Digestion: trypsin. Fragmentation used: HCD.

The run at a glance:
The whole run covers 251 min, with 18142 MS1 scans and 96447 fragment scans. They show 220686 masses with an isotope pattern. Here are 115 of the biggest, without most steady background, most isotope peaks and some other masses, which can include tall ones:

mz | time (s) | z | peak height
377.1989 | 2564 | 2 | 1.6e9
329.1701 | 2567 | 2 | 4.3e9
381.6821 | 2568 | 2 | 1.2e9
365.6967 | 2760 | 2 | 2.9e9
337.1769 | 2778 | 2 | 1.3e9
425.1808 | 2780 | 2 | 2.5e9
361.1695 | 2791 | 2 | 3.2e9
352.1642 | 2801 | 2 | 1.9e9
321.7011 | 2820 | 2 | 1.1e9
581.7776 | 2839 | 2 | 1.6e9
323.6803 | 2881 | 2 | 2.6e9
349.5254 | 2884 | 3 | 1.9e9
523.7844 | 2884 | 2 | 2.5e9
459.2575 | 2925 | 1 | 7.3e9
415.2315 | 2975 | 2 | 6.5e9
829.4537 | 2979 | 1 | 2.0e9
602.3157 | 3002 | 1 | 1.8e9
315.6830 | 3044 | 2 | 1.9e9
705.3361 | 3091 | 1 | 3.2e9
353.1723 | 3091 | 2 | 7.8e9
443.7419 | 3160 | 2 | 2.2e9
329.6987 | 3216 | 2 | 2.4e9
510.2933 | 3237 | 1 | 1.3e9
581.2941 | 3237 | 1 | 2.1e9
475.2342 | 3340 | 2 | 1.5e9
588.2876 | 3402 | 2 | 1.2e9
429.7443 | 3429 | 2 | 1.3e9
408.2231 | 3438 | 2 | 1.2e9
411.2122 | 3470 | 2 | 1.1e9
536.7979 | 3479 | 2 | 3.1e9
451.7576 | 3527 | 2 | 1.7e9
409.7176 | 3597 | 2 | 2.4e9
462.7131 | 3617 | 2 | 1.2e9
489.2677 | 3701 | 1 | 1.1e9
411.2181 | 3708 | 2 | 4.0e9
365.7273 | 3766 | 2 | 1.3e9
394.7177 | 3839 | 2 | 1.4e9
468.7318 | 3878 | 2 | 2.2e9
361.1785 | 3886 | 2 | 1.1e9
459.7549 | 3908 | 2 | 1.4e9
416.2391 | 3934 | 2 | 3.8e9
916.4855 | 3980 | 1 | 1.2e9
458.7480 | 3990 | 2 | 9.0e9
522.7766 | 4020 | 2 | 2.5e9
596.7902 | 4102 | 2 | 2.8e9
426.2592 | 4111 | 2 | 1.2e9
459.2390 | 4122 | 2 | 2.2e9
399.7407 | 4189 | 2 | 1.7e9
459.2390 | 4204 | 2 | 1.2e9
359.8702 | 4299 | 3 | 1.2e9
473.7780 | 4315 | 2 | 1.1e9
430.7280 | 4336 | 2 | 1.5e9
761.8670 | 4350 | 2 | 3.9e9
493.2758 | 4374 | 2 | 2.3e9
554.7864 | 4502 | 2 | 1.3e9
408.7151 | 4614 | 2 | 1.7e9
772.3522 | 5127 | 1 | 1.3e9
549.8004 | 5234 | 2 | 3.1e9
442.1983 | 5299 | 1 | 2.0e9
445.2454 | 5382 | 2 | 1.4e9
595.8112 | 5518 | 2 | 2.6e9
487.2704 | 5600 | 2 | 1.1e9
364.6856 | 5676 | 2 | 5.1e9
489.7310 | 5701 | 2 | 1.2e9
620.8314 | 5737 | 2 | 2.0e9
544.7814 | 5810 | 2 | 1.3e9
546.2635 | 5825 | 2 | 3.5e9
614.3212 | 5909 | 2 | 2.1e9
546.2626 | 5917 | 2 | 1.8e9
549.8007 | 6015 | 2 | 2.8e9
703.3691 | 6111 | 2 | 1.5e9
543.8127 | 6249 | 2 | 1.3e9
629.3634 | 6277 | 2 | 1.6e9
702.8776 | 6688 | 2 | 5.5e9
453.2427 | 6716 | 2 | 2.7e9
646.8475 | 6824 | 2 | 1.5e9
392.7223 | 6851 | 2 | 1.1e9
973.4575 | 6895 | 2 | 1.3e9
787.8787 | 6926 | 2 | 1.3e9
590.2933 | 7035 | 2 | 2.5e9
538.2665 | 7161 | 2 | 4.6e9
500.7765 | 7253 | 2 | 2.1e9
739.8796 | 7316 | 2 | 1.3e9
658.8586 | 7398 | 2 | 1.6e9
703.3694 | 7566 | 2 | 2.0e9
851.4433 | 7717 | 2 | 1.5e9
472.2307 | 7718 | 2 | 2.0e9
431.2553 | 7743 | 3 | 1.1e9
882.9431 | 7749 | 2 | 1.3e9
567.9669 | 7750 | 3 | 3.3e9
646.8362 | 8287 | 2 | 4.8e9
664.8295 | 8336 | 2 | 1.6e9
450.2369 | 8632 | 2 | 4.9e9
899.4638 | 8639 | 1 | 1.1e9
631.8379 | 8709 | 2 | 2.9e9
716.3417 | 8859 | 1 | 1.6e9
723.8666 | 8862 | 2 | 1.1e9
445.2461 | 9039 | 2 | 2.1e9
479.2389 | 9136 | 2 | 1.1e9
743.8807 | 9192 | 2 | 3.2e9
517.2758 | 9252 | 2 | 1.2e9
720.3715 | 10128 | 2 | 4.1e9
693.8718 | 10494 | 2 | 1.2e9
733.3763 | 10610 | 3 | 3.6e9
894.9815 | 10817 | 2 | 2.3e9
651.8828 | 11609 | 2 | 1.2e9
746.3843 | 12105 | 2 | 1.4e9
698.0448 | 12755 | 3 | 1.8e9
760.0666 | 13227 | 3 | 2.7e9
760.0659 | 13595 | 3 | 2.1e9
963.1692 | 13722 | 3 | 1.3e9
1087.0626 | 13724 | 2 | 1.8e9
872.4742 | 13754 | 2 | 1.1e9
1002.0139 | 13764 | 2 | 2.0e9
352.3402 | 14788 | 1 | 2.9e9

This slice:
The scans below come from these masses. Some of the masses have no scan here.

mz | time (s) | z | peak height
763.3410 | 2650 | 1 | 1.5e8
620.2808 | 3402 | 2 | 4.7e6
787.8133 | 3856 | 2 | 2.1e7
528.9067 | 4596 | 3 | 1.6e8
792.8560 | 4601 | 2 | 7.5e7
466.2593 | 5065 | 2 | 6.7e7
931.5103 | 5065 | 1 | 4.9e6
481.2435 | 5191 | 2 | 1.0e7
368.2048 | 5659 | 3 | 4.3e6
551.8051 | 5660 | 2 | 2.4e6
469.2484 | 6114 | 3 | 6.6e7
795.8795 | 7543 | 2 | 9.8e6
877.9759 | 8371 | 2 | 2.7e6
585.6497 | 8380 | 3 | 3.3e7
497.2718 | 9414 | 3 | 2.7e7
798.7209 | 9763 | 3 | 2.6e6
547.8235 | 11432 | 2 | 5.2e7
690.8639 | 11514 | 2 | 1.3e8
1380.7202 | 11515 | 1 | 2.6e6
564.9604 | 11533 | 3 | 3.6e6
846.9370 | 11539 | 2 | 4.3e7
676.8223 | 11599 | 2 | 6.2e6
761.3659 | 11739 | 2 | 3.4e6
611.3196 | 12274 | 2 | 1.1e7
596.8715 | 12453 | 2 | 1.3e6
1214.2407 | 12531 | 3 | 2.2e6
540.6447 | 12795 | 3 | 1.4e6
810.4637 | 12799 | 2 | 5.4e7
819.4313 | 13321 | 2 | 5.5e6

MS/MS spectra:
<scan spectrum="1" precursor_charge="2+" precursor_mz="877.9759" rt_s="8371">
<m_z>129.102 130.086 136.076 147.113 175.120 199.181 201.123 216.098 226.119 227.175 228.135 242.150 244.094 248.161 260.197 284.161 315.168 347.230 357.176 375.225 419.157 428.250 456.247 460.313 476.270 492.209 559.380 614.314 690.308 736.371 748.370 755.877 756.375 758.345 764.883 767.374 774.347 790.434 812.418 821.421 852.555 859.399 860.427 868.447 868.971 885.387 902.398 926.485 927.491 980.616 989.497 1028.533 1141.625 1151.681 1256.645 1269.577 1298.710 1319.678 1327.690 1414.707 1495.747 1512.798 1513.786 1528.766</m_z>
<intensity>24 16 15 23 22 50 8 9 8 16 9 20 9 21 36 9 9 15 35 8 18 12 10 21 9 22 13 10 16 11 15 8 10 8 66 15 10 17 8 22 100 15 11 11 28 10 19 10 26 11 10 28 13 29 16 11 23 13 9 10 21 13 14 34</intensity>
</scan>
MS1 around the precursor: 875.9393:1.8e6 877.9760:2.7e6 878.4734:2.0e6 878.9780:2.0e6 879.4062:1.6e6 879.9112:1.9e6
Interpretation: LIGGSADLTHSNLTDIK
Confidence: 99%
Also possible: none found
Marked peaks: 129.10 = y1-H2O+, 130.09 = y1-NH3+, 147.11 = y1+, 199.18 = a2+, 216.10 = GSA internal, 227.18 = b2+, 228.14 = NL internal, 260.20 = y2+, 315.17 = SNL internal, 375.23 = y3+, 428.25 = b5+, 476.27 = y4+, 614.31 = b7+, 736.37 = y14++, 748.37 = b15++, 755.88 = y15-H2O++, 756.38 = y15-NH3++, 764.88 = y15++, 790.43 = y7+, 812.42 = y16-H2O++, 821.42 = y16++, 868.97 = prec-H2O++, 927.49 = y8+, 1028.53 = y9+, 1141.63 = y10+, 1256.65 = y11+, 1327.69 = y12+, 1414.71 = y13+, 1495.75 = b15+, 1528.77 = y15+

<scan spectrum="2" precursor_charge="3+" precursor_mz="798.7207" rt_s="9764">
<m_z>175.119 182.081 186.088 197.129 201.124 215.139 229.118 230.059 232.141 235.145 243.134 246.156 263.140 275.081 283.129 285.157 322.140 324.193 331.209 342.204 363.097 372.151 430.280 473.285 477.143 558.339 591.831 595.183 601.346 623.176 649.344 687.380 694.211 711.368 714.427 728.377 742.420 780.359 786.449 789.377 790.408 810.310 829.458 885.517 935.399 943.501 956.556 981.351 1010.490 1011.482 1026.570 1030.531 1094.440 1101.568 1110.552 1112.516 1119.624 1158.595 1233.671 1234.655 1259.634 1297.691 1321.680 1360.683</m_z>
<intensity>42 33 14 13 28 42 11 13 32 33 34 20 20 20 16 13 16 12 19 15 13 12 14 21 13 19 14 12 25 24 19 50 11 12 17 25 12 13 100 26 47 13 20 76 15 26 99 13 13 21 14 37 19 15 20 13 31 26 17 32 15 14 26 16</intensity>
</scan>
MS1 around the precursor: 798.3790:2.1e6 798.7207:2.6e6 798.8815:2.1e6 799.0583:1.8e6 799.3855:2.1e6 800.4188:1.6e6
Interpretation: EIVYGEDEVTTGASNDLQQVAR
Confidence: 99%
Also possible: none found
Marked peaks: 175.12 = y1+, 215.14 = a2+, 243.13 = b2+, 246.16 = y2+, 324.19 = b3-H2O+, 342.20 = b3+, 473.29 = y4+, 601.35 = y5+, 714.43 = y6+, 829.46 = y7+, 935.40 = b8+, 943.50 = y8+, 1030.53 = y9+, 1101.57 = y10+, 1158.60 = y11+, 1259.63 = y12+, 1360.68 = y13+

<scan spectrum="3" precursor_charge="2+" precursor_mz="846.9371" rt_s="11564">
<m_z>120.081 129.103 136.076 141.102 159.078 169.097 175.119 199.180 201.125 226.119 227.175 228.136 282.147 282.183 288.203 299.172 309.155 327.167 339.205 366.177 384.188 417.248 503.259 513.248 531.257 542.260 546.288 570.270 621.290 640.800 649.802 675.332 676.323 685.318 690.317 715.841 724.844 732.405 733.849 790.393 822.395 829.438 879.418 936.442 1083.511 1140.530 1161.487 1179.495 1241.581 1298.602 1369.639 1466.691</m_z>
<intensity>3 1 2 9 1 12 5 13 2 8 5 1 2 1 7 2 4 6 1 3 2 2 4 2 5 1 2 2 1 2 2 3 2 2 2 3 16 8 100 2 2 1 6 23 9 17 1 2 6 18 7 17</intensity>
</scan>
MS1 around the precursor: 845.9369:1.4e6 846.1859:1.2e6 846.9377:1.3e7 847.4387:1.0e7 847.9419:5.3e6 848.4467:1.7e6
Interpretation: LIPAGTGFGGFEEELR
Confidence: 99%
Also possible: none found
Marked peaks: 120.08 = immonium F, 141.10 = PA-CO internal, 159.08 = GT internal, 169.10 = PA internal, 175.12 = y1+, 199.18 = a2+, 226.12 = PAG internal, 227.18 = b2+, 282.18 = IPA internal, 288.20 = y2+, 327.17 = PAGT internal, 339.21 = IPAG internal, 384.19 = PAGTG internal, 417.25 = y3+, 531.26 = PAGTGF internal, 542.26 = y9++, 546.29 = y4+, 621.29 = y11++, 640.80 = y12-H2O++, 649.80 = y12++, 675.33 = y5+, 676.32 = y13-H2O++, 685.32 = y13++, 724.84 = y14-H2O++, 733.85 = y14++, 790.39 = y15++, 822.40 = y6+, 879.42 = y7+, 936.44 = y8+, 1083.51 = y9+, 1140.53 = y10+, 1241.58 = y11+, 1298.60 = y12+, 1369.64 = y13+, 1466.69 = y14+

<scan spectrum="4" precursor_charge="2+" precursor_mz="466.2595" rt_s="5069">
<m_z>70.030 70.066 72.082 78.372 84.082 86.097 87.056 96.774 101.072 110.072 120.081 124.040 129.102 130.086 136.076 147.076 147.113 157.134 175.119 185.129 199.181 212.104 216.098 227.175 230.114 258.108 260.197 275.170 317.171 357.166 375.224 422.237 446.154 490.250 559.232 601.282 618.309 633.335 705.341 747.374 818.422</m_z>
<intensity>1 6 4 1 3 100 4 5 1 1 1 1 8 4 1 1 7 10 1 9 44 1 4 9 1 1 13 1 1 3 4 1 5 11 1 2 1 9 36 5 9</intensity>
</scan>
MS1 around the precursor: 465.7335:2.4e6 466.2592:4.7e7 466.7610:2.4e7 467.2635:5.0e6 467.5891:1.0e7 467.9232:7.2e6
Interpretation: LANPNFAGK
Confidence: 90%
Also possible: none found
Marked peaks: 70.07 = immonium P, 84.08 = immonium K-NH3, 86.10 = immonium L/I, 87.06 = immonium N, 120.08 = immonium F, 129.10 = y1-H2O+, 130.09 = y1-NH3+, 147.11 = y1+, 157.13 = a2+, 185.13 = b2+, 212.10 = NP internal, 275.17 = y3+, 317.17 = y6++, 422.24 = y4+, 633.34 = y6+, 747.37 = y7+, 818.42 = y8+

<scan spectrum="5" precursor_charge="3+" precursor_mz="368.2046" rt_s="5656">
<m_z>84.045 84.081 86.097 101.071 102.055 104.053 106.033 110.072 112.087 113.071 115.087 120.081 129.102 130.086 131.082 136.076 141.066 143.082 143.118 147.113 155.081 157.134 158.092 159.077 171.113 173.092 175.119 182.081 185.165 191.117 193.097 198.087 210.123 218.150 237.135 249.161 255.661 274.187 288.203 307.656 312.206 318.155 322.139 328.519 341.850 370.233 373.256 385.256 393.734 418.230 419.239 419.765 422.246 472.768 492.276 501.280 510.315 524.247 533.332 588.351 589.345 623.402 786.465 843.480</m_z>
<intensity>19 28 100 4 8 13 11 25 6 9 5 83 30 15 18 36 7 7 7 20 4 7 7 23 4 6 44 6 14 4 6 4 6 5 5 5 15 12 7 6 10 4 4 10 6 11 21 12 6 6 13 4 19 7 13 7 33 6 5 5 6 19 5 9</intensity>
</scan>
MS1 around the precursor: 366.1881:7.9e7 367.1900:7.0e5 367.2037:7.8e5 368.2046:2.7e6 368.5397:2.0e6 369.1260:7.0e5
Interpretation: TGTGYLHVVR
Confidence: 99%
Also possible: none found
Marked peaks: 86.10 = immonium L/I, 110.07 = immonium H, 112.09 = immonium R-NH3, 131.08 = a2+, 136.08 = immonium Y, 141.07 = b2-H2O+, 158.09 = y1-NH3+, 159.08 = b2+, 175.12 = y1+, 237.14 = HV internal, 255.66 = y4++, 274.19 = y2+, 312.21 = y5++, 322.14 = TGY internal, 373.26 = y3+, 393.73 = y6++, 422.25 = y7++, 472.77 = y8++, 492.28 = y9-H2O++, 501.28 = y9++, 510.32 = y4+, 623.40 = y5+, 786.47 = y6+, 843.48 = y7+

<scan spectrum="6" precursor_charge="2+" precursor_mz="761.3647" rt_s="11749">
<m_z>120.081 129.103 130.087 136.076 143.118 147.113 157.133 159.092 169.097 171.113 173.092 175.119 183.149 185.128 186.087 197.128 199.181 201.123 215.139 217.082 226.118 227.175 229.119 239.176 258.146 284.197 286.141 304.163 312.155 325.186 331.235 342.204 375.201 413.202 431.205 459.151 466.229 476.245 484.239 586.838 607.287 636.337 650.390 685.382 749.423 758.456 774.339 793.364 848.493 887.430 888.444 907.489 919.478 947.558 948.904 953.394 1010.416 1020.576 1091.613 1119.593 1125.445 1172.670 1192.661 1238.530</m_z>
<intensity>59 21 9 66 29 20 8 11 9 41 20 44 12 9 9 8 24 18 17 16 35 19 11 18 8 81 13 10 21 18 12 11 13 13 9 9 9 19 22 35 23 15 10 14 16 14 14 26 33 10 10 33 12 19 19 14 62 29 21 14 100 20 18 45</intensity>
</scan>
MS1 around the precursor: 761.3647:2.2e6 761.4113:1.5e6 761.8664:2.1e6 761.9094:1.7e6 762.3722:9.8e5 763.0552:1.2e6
Interpretation: GLLLDGC[+57.0215]WMTAER
Confidence: 99%
Also possible: none found
Marked peaks: 143.12 = a2+, 159.09 = immonium W, 171.11 = b2+, 175.12 = y1+, 284.20 = b3+, 286.14 = LDG internal, 304.16 = y2+, 342.20 = LLD internal, 375.20 = y3+, 476.25 = y4+, 607.29 = y5+, 793.36 = y6+, 953.39 = y7+, 1010.42 = y8+, 1125.45 = y9+, 1238.53 = y10+

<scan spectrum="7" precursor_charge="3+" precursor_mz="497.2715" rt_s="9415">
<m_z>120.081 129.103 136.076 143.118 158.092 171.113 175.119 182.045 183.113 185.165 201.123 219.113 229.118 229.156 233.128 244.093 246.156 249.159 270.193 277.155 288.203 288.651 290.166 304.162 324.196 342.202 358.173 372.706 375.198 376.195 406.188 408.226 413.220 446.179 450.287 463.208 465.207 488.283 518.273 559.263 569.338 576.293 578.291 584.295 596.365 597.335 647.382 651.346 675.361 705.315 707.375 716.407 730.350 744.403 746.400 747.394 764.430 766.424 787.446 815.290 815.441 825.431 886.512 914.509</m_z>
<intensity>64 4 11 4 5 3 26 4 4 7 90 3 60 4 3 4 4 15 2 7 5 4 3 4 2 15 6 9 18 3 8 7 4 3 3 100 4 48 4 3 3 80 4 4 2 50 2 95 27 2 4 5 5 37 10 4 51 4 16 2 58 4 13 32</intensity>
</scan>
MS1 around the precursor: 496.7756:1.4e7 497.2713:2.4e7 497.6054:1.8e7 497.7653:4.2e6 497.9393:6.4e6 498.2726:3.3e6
Interpretation: RLPSE[+14.0157]FAVLGC[+57.0215]AR
Confidence: 70%
Also possible: R[+14.0157]LPSEFAVLGC[+57.0215]AR (prob. 10%)
Marked peaks, assuming the first: 120.08 = immonium F, 143.12 = AV-CO internal, 158.09 = y1-NH3+, 171.11 = AV internal, 175.12 = y1+, 219.11 = FA internal, 246.16 = y2+, 270.19 = b2+, 288.65 = y5++, 290.17 = b5-H2O++, 372.71 = b6++, 406.19 = y3+, 408.23 = b7++, 446.18 = y4-NH3+, 463.21 = y4+, 559.26 = y5-NH3+, 569.34 = a5+, 576.29 = y5+, 597.34 = b5+, 675.36 = y6+, 716.41 = a6+, 744.40 = b6+, 746.40 = y7+, 787.45 = a7+, 815.44 = b7+, 886.51 = a8+, 914.51 = b8+

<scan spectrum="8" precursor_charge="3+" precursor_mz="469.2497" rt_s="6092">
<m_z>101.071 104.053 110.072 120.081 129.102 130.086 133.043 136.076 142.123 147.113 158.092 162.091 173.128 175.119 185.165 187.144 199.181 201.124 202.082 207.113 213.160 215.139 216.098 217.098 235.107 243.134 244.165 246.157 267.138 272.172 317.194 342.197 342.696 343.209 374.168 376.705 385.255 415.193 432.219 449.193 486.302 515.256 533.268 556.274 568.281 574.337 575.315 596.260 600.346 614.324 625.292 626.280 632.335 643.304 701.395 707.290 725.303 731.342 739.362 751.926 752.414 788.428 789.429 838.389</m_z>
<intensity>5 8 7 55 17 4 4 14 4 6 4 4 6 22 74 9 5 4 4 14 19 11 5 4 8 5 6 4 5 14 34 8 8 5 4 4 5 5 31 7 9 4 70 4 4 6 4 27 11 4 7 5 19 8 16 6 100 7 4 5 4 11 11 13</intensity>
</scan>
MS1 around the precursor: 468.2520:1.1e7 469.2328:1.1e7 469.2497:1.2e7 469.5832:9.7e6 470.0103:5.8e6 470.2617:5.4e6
Interpretation: RNEPAYVASVAAR as its M+2 isotope
Confidence: 40%
Also possible: RN[+0.9840]EPAYVASVAAR as its M+1 isotope (prob. 10%)
Marked peaks, assuming the first: 136.08 = immonium Y, 158.09 = y1-NH3+, 175.12 = y1+, 246.16 = y2+, 317.19 = y3+, 568.28 = b5+, 574.34 = y6+, 731.34 = b6+

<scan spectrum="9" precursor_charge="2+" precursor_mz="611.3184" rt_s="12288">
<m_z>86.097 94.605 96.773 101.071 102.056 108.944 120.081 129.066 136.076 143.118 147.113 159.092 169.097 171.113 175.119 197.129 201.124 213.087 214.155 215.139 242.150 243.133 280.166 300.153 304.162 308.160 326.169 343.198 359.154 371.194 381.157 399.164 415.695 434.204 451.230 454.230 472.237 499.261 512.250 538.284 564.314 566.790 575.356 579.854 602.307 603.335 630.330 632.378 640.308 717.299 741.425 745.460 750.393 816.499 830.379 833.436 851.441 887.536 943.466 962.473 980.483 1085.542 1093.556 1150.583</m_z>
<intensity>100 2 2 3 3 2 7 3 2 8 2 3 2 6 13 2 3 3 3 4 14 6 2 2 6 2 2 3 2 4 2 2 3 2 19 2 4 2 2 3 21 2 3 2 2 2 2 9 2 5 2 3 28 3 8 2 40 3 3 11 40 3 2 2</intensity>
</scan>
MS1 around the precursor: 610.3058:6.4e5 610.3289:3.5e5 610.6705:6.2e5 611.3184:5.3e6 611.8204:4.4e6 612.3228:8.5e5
Interpretation: AGIETWLFER
Confidence: 99%
Also possible: none found
Marked peaks: 86.10 = immonium L/I, 101.07 = a2+, 102.06 = immonium E, 120.08 = immonium F, 129.07 = b2+, 143.12 = GI-CO internal, 159.09 = immonium W, 171.11 = GI internal, 175.12 = y1+, 214.16 = a3+, 215.14 = IE-CO internal, 242.15 = b3+, 243.13 = IE internal, 300.15 = GIE internal, 304.16 = y2+, 343.20 = a4+, 371.19 = b4+, 434.20 = y3-NH3+, 451.23 = y3+, 454.23 = b5-H2O+, 472.24 = b5+, 538.28 = y8-H2O++, 564.31 = y4+, 566.79 = y9-H2O++, 602.31 = prec-H2O++, 640.31 = b6-H2O+, 750.39 = y5+, 833.44 = y6-H2O+, 851.44 = y6+, 962.47 = y7-H2O+, 980.48 = y7+, 1150.58 = y9+

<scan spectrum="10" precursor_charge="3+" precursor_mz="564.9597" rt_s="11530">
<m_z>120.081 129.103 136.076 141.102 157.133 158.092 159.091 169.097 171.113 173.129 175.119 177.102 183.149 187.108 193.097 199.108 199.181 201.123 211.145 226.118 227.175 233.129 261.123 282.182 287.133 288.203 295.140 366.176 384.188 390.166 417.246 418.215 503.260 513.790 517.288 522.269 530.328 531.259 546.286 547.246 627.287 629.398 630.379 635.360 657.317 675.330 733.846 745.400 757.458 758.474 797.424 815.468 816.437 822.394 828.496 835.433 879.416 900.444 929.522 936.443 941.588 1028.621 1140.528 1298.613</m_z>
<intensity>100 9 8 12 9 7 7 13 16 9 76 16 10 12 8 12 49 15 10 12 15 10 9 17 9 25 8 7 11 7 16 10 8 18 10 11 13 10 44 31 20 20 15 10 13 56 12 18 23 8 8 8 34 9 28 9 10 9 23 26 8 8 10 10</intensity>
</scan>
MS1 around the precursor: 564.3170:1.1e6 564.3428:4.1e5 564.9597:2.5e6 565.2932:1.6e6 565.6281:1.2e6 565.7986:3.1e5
Same neutral mass as scan 3, in a different charge state. Shared peaks include scan 3's y4+, y5+, y6+, y7+, y8+, y10+, y12+ and y14++.
Interpretation: LIPAGTGFGGFEEELR
Confidence: 99%
Also possible: none found
Marked peaks: 120.08 = immonium F, 141.10 = PA-CO internal, 158.09 = y1-NH3+, 169.10 = PA internal, 175.12 = y1+, 183.15 = IP-CO internal, 199.18 = a2+, 211.15 = IP internal, 226.12 = PAG internal, 227.18 = b2+, 282.18 = IPA internal, 287.13 = AGTG internal, 288.20 = y2+, 384.19 = PAGTG internal, 417.25 = y3+, 531.26 = PAGTGF internal, 546.29 = y4+, 657.32 = y5-H2O+, 675.33 = y5+, 733.85 = y14++, 822.39 = y6+, 879.42 = y7+, 936.44 = y8+, 1140.53 = y10+, 1298.61 = y12+

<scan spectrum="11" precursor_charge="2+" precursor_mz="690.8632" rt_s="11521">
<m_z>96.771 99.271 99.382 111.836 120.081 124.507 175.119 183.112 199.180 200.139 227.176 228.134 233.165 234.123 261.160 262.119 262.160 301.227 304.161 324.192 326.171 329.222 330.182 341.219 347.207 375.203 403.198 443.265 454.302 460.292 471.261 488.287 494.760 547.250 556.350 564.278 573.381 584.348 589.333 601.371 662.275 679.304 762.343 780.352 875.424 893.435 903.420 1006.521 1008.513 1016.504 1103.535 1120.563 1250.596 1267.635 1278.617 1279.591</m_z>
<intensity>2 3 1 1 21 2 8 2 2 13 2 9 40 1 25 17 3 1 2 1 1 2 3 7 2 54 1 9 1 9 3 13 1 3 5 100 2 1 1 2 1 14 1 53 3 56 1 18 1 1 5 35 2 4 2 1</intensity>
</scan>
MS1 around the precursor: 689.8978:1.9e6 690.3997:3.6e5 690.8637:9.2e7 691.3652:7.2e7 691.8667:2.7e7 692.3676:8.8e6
Interpretation: IFNLLTDPYER
Confidence: 99%
Also possible: none found
Marked peaks: 120.08 = immonium F, 175.12 = y1+, 199.18 = LL-CO internal, 200.14 = NL-CO internal, 227.18 = LL internal, 228.13 = NL internal, 233.17 = a2+, 234.12 = FN-CO internal, 261.16 = b2+, 262.12 = FN internal, 304.16 = y2+, 341.22 = NLL internal, 347.21 = a3+, 375.20 = b3+, 460.29 = a4+, 471.26 = b4-NH3+, 488.29 = b4+, 494.76 = y8-H2O++, 547.25 = y4-NH3+, 564.28 = y4+, 584.35 = b5-NH3+, 601.37 = b5+, 662.28 = y5-NH3+, 679.30 = y5+, 762.34 = y6-H2O+, 780.35 = y6+, 875.42 = y7-H2O+, 893.44 = y7+, 1006.52 = y8+, 1103.54 = y9-NH3+, 1120.56 = y9+, 1250.60 = y10-NH3+, 1267.64 = y10+

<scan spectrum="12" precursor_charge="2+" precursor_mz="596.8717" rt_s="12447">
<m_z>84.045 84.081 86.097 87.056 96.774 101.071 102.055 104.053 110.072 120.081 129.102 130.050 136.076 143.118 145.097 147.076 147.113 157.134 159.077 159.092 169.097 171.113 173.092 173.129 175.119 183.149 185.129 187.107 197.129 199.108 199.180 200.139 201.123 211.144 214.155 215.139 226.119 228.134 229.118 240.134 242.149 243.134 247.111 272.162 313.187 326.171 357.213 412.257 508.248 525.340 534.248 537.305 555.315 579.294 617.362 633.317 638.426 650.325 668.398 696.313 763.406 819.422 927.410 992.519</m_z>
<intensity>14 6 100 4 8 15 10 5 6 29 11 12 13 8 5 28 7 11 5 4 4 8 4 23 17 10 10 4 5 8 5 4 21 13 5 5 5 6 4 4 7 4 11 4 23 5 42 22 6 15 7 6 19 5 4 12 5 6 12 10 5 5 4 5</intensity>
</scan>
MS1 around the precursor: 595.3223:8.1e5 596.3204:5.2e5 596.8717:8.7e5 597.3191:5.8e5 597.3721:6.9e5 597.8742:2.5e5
Interpretation: AIQVLIPTPLQ
Confidence: 99%
Also possible: none found
Marked peaks: 84.05 = immonium Q-NH3, 86.10 = immonium L/I, 101.07 = immonium Q, 130.05 = y1-NH3+, 147.08 = y1+, 157.13 = a2+, 171.11 = PT-CO internal, 183.15 = IP-CO internal, 185.13 = b2+, 199.11 = PT internal, 200.14 = QV-CO internal, 211.14 = IP internal, 228.13 = QV internal, 242.15 = y2-H2O+, 243.13 = y2-NH3+, 313.19 = b3+, 357.21 = y3+, 412.26 = b4+, 525.34 = b5+, 537.31 = y5-H2O+, 555.32 = y5+, 638.43 = b6+, 668.40 = y6+

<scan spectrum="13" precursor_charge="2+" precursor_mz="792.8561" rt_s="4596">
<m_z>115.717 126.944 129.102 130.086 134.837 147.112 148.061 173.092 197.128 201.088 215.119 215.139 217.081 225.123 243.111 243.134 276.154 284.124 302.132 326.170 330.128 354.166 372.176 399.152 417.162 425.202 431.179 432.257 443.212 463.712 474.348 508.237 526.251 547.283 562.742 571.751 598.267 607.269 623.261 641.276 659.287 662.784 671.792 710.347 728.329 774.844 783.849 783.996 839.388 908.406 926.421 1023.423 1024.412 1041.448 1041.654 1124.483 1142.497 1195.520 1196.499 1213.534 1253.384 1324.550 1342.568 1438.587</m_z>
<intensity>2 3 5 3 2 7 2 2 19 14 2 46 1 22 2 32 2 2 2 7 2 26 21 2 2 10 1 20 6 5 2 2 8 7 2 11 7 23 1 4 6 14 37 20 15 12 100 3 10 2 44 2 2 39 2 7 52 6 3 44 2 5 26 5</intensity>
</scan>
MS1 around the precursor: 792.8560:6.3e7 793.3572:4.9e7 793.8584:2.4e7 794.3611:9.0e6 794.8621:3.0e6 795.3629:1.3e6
Interpretation: ELEATDSEYDREK
Confidence: 99%
Also possible: none found
Marked peaks: 129.10 = y1-H2O+, 130.09 = y1-NH3+, 147.11 = y1+, 173.09 = AT internal, 201.09 = EA internal, 215.14 = a2+, 217.08 = TD internal, 225.12 = b2-H2O+, 243.13 = b2+, 276.15 = y2+, 284.12 = EAT-H2O internal, 302.13 = EAT internal, 354.17 = b3-H2O+, 372.18 = b3+, 417.16 = EATD internal, 425.20 = b4-H2O+, 432.26 = y3+, 443.21 = b4+, 463.71 = y7++, 526.25 = b5-H2O+, 547.28 = y4+, 562.74 = y9-H2O++, 571.75 = y9++, 598.27 = y10-H2O++, 607.27 = y10++, 641.28 = b6-H2O+, 659.29 = b6+, 662.78 = y11-H2O++, 671.79 = y11++, 710.35 = y5+, 728.33 = y12++, 783.85 = prec-H2O++, 839.39 = y6+, 908.41 = y7-H2O+, 926.42 = y7+, 1024.41 = y8-NH3+, 1041.45 = y8+, 1124.48 = y9-H2O+, 1142.50 = y9+, 1195.52 = y10-H2O+, 1196.50 = y10-NH3+, 1213.53 = y10+, 1342.57 = y11+, 1438.59 = b12+

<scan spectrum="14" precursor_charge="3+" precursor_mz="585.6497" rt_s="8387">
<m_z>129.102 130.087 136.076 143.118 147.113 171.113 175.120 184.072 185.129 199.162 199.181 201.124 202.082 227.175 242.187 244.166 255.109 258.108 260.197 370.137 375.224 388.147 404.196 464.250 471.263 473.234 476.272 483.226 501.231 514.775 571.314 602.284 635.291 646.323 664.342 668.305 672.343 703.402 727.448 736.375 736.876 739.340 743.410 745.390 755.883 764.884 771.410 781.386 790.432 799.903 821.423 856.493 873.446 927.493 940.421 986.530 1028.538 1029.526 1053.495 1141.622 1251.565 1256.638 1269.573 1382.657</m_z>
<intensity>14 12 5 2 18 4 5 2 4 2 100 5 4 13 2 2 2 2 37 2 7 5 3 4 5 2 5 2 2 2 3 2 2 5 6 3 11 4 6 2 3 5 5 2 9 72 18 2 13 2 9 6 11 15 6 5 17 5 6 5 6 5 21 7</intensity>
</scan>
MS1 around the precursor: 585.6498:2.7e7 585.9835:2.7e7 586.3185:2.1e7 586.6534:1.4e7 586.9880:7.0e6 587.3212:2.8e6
Same neutral mass as scan 1, at another charge and at about the same time. Shared peaks include that scan's y7+, y8+, y9+, y10+, y11+, y14++, y15++ and y16++.
Interpretation: LIGGSADLTHSNLTDIK
Confidence: 99%
Also possible: none found
Marked peaks: 129.10 = y1-H2O+, 130.09 = y1-NH3+, 143.12 = IG-CO internal, 147.11 = y1+, 171.11 = IG internal, 184.07 = SN-H2O internal, 199.18 = a2+, 202.08 = SN internal, 227.18 = b2+, 242.19 = y2-H2O+, 260.20 = y2+, 375.22 = y3+, 464.25 = y8++, 476.27 = y4+, 514.78 = y9++, 571.31 = y10++, 664.34 = y12++, 703.40 = y6+, 736.38 = y14++, 736.88 = y14++ 13C, 755.88 = y15-H2O++, 764.88 = y15++, 790.43 = y7+, 821.42 = y16++, 927.49 = y8+, 1028.54 = y9+, 1141.62 = y10+, 1256.64 = y11+

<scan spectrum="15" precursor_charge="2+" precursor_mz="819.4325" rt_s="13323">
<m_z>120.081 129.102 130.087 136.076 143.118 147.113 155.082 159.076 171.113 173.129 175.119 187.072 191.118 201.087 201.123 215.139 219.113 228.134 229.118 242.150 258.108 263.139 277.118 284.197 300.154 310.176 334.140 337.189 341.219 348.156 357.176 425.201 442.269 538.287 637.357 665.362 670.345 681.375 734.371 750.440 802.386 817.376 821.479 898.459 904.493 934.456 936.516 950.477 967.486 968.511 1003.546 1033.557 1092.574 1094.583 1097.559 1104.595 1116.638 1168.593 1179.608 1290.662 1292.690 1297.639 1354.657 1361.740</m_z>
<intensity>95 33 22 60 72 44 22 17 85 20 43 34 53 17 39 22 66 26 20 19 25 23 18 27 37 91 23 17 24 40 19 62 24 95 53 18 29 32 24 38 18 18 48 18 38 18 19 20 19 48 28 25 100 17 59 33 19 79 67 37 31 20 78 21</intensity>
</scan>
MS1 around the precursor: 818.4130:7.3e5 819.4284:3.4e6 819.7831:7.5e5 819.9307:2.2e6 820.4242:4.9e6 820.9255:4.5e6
Interpretation: GLLGEAEM[+15.9949]ALVLDYK
Confidence: 99%
Also possible: none found
Marked peaks: 129.10 = y1-H2O+, 130.09 = y1-NH3+, 136.08 = immonium Y, 143.12 = a2+, 147.11 = y1+, 159.08 = GE-CO internal, 171.11 = b2+, 187.07 = GE internal, 201.09 = EA internal, 201.12 = LD-CO internal, 229.12 = LD internal, 258.11 = GEA internal, 284.20 = b3+, 300.15 = LGE internal, 310.18 = y2+, 341.22 = b4+, 425.20 = y3+, 538.29 = y4+, 637.36 = y5+, 670.35 = b7+, 734.37 = y13++, 750.44 = y6+, 817.38 = b8+, 821.48 = y7+, 968.51 = y8+, 1033.56 = y9-CH4SO+, 1097.56 = y9+, 1104.60 = y10-CH4SO+, 1168.59 = y10+, 1290.66 = y12-CH4SO+, 1297.64 = y11+, 1354.66 = y12+

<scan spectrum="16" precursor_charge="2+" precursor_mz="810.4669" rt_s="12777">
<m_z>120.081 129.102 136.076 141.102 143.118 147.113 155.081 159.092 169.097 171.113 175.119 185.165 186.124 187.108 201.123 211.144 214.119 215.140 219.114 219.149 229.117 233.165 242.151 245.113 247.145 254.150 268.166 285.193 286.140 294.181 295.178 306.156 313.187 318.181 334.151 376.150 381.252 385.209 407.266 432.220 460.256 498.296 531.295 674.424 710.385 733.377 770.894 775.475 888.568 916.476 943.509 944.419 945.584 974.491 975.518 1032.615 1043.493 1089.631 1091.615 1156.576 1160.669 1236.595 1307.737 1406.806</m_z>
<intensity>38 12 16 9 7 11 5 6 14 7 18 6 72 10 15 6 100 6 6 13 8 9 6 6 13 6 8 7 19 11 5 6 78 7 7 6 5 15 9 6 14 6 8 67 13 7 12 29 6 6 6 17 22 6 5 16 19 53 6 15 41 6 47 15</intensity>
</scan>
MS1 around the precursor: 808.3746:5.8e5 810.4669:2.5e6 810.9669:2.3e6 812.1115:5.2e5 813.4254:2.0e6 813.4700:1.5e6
Interpretation: NVVFAGSGITPGLLFK
Confidence: 99%
Also possible: none found
Marked peaks: 120.08 = immonium F, 129.10 = y1-H2O+, 143.12 = GI-CO internal, 147.11 = y1+, 155.08 = PG internal, 171.11 = GI internal, 186.12 = a2+, 214.12 = b2+, 215.14 = IT internal, 219.11 = FA internal, 219.15 = VF-CO internal, 247.15 = VF internal, 268.17 = PGL internal, 285.19 = a3+, 294.18 = y2+, 295.18 = b3-H2O+, 313.19 = b3+, 318.18 = VFA internal, 381.25 = PGLL internal, 407.27 = y3+, 460.26 = b4+, 531.30 = b5+, 674.42 = y6+, 775.48 = y7+, 945.58 = y9+, 1032.62 = y10+, 1089.63 = y11+, 1160.67 = y12+, 1307.74 = y13+, 1406.81 = y14+

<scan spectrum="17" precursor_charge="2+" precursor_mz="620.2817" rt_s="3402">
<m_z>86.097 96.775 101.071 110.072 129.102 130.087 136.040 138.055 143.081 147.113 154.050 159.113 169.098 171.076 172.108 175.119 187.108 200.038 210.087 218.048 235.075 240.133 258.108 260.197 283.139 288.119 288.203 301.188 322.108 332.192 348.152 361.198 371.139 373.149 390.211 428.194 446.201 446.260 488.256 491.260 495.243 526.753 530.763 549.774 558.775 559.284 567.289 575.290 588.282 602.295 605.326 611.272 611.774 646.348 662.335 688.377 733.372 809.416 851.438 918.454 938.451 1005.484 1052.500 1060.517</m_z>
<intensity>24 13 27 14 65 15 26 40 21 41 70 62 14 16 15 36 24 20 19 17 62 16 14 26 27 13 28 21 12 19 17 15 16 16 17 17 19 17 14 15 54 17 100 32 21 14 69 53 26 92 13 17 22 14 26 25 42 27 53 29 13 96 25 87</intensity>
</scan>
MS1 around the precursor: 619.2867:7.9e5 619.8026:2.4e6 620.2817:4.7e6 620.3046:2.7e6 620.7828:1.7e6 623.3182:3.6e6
Interpretation: SM[+15.9949]SGQASEGELK
Confidence: 99%
Also possible: none found
Marked peaks: 86.10 = immonium L/I, 101.07 = immonium Q, 129.10 = y1-H2O+, 130.09 = y1-NH3+, 147.11 = y1+, 171.08 = b2-CH4SO+, 235.08 = b2+, 258.11 = b3-CH4SO+, 260.20 = y2+, 288.12 = ASE internal, 322.11 = b3+, 446.26 = y4+, 588.28 = prec-CH4SO++, 611.27 = prec-H2O++, 611.77 = prec-H2O++ 13C, 662.34 = y6+, 733.37 = y7+, 918.45 = y9+, 1005.48 = y10+

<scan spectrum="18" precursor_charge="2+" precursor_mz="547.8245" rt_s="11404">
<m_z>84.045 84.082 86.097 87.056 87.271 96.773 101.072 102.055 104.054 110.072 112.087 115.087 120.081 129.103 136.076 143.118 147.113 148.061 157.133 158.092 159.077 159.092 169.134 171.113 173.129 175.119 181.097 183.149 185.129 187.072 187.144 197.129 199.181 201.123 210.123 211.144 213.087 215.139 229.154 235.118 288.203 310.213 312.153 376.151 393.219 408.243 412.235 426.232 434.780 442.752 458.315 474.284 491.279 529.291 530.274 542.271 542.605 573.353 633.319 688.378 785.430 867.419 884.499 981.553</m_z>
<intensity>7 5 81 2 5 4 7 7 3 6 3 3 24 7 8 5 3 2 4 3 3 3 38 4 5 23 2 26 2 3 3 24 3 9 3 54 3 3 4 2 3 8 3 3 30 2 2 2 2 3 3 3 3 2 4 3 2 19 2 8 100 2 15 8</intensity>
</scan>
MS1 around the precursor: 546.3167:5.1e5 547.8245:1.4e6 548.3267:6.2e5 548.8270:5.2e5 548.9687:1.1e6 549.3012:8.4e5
Interpretation: LPVPDVWLR
Confidence: 99%
Also possible: none found
Marked peaks: 86.10 = immonium L/I, 112.09 = immonium R-NH3, 158.09 = y1-NH3+, 159.09 = immonium W, 169.13 = PV-CO internal, 175.12 = y1+, 183.15 = a2+, 197.13 = PV internal, 211.14 = b2+, 213.09 = PD internal, 288.20 = y2+, 310.21 = b3+, 312.15 = VPD internal, 393.22 = y6++, 442.75 = y7++, 474.28 = y3+, 491.28 = y8++, 573.35 = y4+, 688.38 = y5+, 785.43 = y6+, 884.50 = y7+, 981.55 = y8+

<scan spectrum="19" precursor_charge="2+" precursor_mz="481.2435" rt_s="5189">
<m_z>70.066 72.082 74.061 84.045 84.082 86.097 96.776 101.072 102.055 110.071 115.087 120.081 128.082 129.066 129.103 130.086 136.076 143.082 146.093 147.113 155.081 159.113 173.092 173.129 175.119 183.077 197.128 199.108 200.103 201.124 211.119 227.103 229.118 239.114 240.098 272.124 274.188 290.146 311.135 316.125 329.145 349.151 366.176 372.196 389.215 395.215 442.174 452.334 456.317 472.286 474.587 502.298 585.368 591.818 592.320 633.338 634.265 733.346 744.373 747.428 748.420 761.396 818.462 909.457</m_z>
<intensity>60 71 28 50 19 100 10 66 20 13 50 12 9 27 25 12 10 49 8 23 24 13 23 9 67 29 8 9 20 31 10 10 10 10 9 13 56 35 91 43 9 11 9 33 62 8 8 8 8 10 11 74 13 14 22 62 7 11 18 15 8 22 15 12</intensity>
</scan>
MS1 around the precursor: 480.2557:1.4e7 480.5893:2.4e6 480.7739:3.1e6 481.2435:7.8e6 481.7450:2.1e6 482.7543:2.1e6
Interpretation: EAQMLVDR
Confidence: 99%
Also possible: none found
Marked peaks: 72.08 = immonium V, 84.05 = immonium E-H2O, 86.10 = immonium L/I, 101.07 = immonium Q, 102.06 = a1+, 173.09 = a2+, 175.12 = y1+, 183.08 = b2-H2O+, 200.10 = AQ internal, 290.15 = y2+, 311.14 = b3-H2O+, 329.15 = b3+, 372.20 = y6-H2O++, 389.22 = y3+, 442.17 = b4-H2O+, 502.30 = y4+, 633.34 = y5+, 744.37 = y6-NH3+, 761.40 = y6+

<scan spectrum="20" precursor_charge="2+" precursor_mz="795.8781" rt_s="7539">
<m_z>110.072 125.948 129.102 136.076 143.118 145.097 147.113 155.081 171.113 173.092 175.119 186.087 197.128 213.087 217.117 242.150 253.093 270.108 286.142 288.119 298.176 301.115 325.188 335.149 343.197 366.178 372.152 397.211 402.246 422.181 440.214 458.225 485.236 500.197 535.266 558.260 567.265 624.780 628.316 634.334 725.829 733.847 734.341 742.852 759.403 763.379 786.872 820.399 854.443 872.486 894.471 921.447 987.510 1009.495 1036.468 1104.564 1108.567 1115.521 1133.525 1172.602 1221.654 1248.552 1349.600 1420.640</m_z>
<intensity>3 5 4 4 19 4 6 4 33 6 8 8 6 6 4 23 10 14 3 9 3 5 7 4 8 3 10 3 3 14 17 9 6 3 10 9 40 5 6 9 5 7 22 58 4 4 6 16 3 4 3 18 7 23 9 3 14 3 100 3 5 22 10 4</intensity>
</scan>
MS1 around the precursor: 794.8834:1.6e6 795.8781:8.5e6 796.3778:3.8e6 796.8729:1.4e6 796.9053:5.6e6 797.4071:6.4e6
Interpretation: GLATDPDTGEVLSC[+57.0215]R
Confidence: 99%
Also possible: none found
Marked peaks: 143.12 = a2+, 145.10 = AT-CO internal, 155.08 = AT-H2O internal, 171.11 = b2+, 173.09 = AT internal, 175.12 = y1+, 213.09 = DP internal, 242.15 = b3+, 270.11 = ATD-H2O internal, 286.14 = GEV internal, 288.12 = ATD internal, 325.19 = b4-H2O+, 335.15 = y2+, 343.20 = b4+, 422.18 = y3+, 440.21 = b5-H2O+, 458.23 = b5+, 500.20 = PDTGE internal, 535.27 = y4+, 558.26 = y10-H2O++, 567.27 = y10++, 624.78 = y11++, 634.33 = y5+, 763.38 = y6+, 786.87 = prec-H2O++, 820.40 = y7+, 921.45 = y8+, 1036.47 = y9+, 1115.52 = y10-H2O+, 1133.53 = y10+, 1248.55 = y11+, 1349.60 = y12+, 1420.64 = y13+

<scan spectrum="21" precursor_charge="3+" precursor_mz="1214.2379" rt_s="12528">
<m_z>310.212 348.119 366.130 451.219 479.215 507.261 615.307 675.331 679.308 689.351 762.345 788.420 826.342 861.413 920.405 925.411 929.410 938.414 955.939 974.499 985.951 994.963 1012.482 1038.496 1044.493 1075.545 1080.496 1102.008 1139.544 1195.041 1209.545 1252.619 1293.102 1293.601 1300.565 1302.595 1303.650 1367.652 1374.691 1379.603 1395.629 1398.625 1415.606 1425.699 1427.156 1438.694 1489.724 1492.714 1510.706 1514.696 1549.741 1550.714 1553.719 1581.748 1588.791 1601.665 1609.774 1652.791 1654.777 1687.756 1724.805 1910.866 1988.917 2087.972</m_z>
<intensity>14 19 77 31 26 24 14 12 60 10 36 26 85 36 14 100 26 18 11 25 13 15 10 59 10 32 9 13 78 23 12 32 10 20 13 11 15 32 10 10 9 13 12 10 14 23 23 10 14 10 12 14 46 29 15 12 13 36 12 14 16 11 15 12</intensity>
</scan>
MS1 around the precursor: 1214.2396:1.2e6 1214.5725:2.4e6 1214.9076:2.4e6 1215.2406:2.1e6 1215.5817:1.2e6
Interpretation: YCDLPLVSTDHAGTDESAIVDSDLTLVMGDNM[+15.9949]VK
Confidence: 60%
Also possible: none found
Marked peaks: 310.21 = PLV internal, 507.26 = y4+, 679.31 = y6+, 929.41 = b18-H2O++, 938.41 = b18++, 985.95 = b19-H2O++, 994.96 = b19++, 1044.49 = b20++, 1102.01 = b21++, 1438.69 = y13+, 1489.72 = y14-CH4SO+, 1553.72 = y14+, 1588.79 = y15-CH4SO+, 1652.79 = y15+, 1988.92 = b19+, 2087.97 = b20+

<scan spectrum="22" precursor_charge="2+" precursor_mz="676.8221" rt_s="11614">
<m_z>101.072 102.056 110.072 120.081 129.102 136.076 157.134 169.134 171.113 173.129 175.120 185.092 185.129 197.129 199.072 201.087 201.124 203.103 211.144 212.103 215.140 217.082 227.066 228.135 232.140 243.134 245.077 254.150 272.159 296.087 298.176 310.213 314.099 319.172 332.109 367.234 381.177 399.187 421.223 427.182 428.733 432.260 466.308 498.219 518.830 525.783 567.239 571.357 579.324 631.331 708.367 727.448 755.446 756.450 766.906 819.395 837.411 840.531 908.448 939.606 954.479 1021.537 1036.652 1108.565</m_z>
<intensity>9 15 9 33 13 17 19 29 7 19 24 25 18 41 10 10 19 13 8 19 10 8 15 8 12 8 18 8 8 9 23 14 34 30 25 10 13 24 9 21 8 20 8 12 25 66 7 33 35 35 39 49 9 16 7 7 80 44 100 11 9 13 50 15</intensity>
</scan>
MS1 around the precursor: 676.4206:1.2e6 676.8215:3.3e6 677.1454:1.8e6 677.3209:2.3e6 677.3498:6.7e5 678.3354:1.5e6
Interpretation: EDSLAEEFLSGR
Confidence: 99%
Also possible: none found
Marked peaks: 102.06 = a1+, 120.08 = immonium F, 157.13 = LA-CO internal, 173.13 = SL-CO internal, 175.12 = y1+, 185.13 = LA internal, 201.09 = AE internal, 201.12 = SL internal, 217.08 = a2+, 227.07 = b2-H2O+, 232.14 = y2+, 245.08 = b2+, 254.15 = SLA-H2O internal, 272.16 = SLA internal, 314.10 = b3-H2O+, 319.17 = y3+, 332.11 = b3+, 427.18 = b4-H2O+, 432.26 = y4+, 498.22 = b5-H2O+, 579.32 = y5+, 708.37 = y6+, 819.40 = y7-H2O+, 837.41 = y7+, 908.45 = y8+, 1021.54 = y9+, 1108.57 = y10+

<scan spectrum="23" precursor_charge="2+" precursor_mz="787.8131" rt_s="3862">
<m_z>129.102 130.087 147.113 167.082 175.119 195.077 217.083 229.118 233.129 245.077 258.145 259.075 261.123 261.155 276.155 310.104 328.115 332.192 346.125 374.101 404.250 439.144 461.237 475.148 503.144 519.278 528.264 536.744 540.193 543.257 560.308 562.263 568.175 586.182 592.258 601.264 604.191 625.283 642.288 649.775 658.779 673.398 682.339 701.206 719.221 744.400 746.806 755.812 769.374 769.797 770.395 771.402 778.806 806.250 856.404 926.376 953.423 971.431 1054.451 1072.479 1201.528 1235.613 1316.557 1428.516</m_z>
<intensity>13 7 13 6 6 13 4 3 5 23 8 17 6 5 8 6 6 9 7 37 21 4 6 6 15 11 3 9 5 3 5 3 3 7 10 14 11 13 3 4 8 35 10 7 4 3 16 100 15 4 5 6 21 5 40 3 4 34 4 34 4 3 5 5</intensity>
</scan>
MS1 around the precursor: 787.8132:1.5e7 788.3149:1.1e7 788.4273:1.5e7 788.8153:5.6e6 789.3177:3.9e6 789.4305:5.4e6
Interpretation: [-17.0265]-QM[+15.9949]DETDSSYDKEK
Confidence: 99%
Also possible: none found
Marked peaks: 129.10 = y1-H2O+, 130.09 = y1-NH3+, 147.11 = y1+, 195.08 = b2-CH4SO+, 217.08 = TD internal, 245.08 = DE internal, 258.15 = y2-H2O+, 259.08 = b2+, 276.16 = y2+, 310.10 = b3-CH4SO+, 328.12 = DET-H2O internal, 346.13 = DET internal, 374.10 = b3+, 404.25 = y3+, 439.14 = b4-CH4SO+, 475.15 = a4+, 503.14 = b4+, 519.28 = y4+, 536.74 = y9++, 540.19 = b5-CH4SO+, 586.18 = b5-H2O+, 592.26 = y10-H2O++, 601.26 = y10++, 604.19 = b5+, 649.78 = y11-H2O++, 658.78 = y11++, 682.34 = y5+, 701.21 = b6-H2O+, 719.22 = b6+, 755.81 = prec-CH4SO++, 769.37 = y6+, 778.81 = prec-H2O++, 806.25 = b7+, 856.40 = y7+, 953.42 = y8-H2O+, 971.43 = y8+, 1072.48 = y9+, 1201.53 = y10+, 1316.56 = y11+, 1428.52 = b12+

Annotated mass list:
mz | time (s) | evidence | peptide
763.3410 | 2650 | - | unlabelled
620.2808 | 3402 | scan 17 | SM[+15.9949]SGQASEGELK
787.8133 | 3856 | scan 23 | [-17.0265]-QM[+15.9949]DETDSSYDKEK
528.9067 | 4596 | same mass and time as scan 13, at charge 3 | ELEATDSEYDREK
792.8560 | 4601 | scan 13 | ELEATDSEYDREK
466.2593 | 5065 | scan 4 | LANPNFAGK
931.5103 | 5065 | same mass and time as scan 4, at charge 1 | LANPNFAGK
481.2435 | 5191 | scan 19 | EAQMLVDR
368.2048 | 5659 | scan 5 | TGTGYLHVVR
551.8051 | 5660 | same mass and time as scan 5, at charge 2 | TGTGYLHVVR
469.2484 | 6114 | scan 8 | RNEPAYVASVAAR as its M+2 isotope (only a guess)
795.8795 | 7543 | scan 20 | GLATDPDTGEVLSC[+57.0215]R
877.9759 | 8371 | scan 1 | LIGGSADLTHSNLTDIK
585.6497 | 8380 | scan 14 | LIGGSADLTHSNLTDIK
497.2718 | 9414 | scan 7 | RLPSE[+14.0157]FAVLGC[+57.0215]AR (uncertain)
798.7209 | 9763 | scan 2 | EIVYGEDEVTTGASNDLQQVAR
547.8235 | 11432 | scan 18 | LPVPDVWLR
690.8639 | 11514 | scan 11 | IFNLLTDPYER
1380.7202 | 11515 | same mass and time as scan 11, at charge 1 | IFNLLTDPYER
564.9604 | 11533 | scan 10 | LIPAGTGFGGFEEELR
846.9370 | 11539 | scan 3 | LIPAGTGFGGFEEELR
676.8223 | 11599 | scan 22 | EDSLAEEFLSGR
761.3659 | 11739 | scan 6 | GLLLDGC[+57.0215]WMTAER
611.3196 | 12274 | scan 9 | AGIETWLFER
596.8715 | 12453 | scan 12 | AIQVLIPTPLQ
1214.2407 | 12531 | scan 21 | YCDLPLVSTDHAGTDESAIVDSDLTLVMGDNM[+15.9949]VK (uncertain)
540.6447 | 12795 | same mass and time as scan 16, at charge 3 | NVVFAGSGITPGLLFK
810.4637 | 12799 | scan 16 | NVVFAGSGITPGLLFK
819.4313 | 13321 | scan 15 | GLLGEAEM[+15.9949]ALVLDYK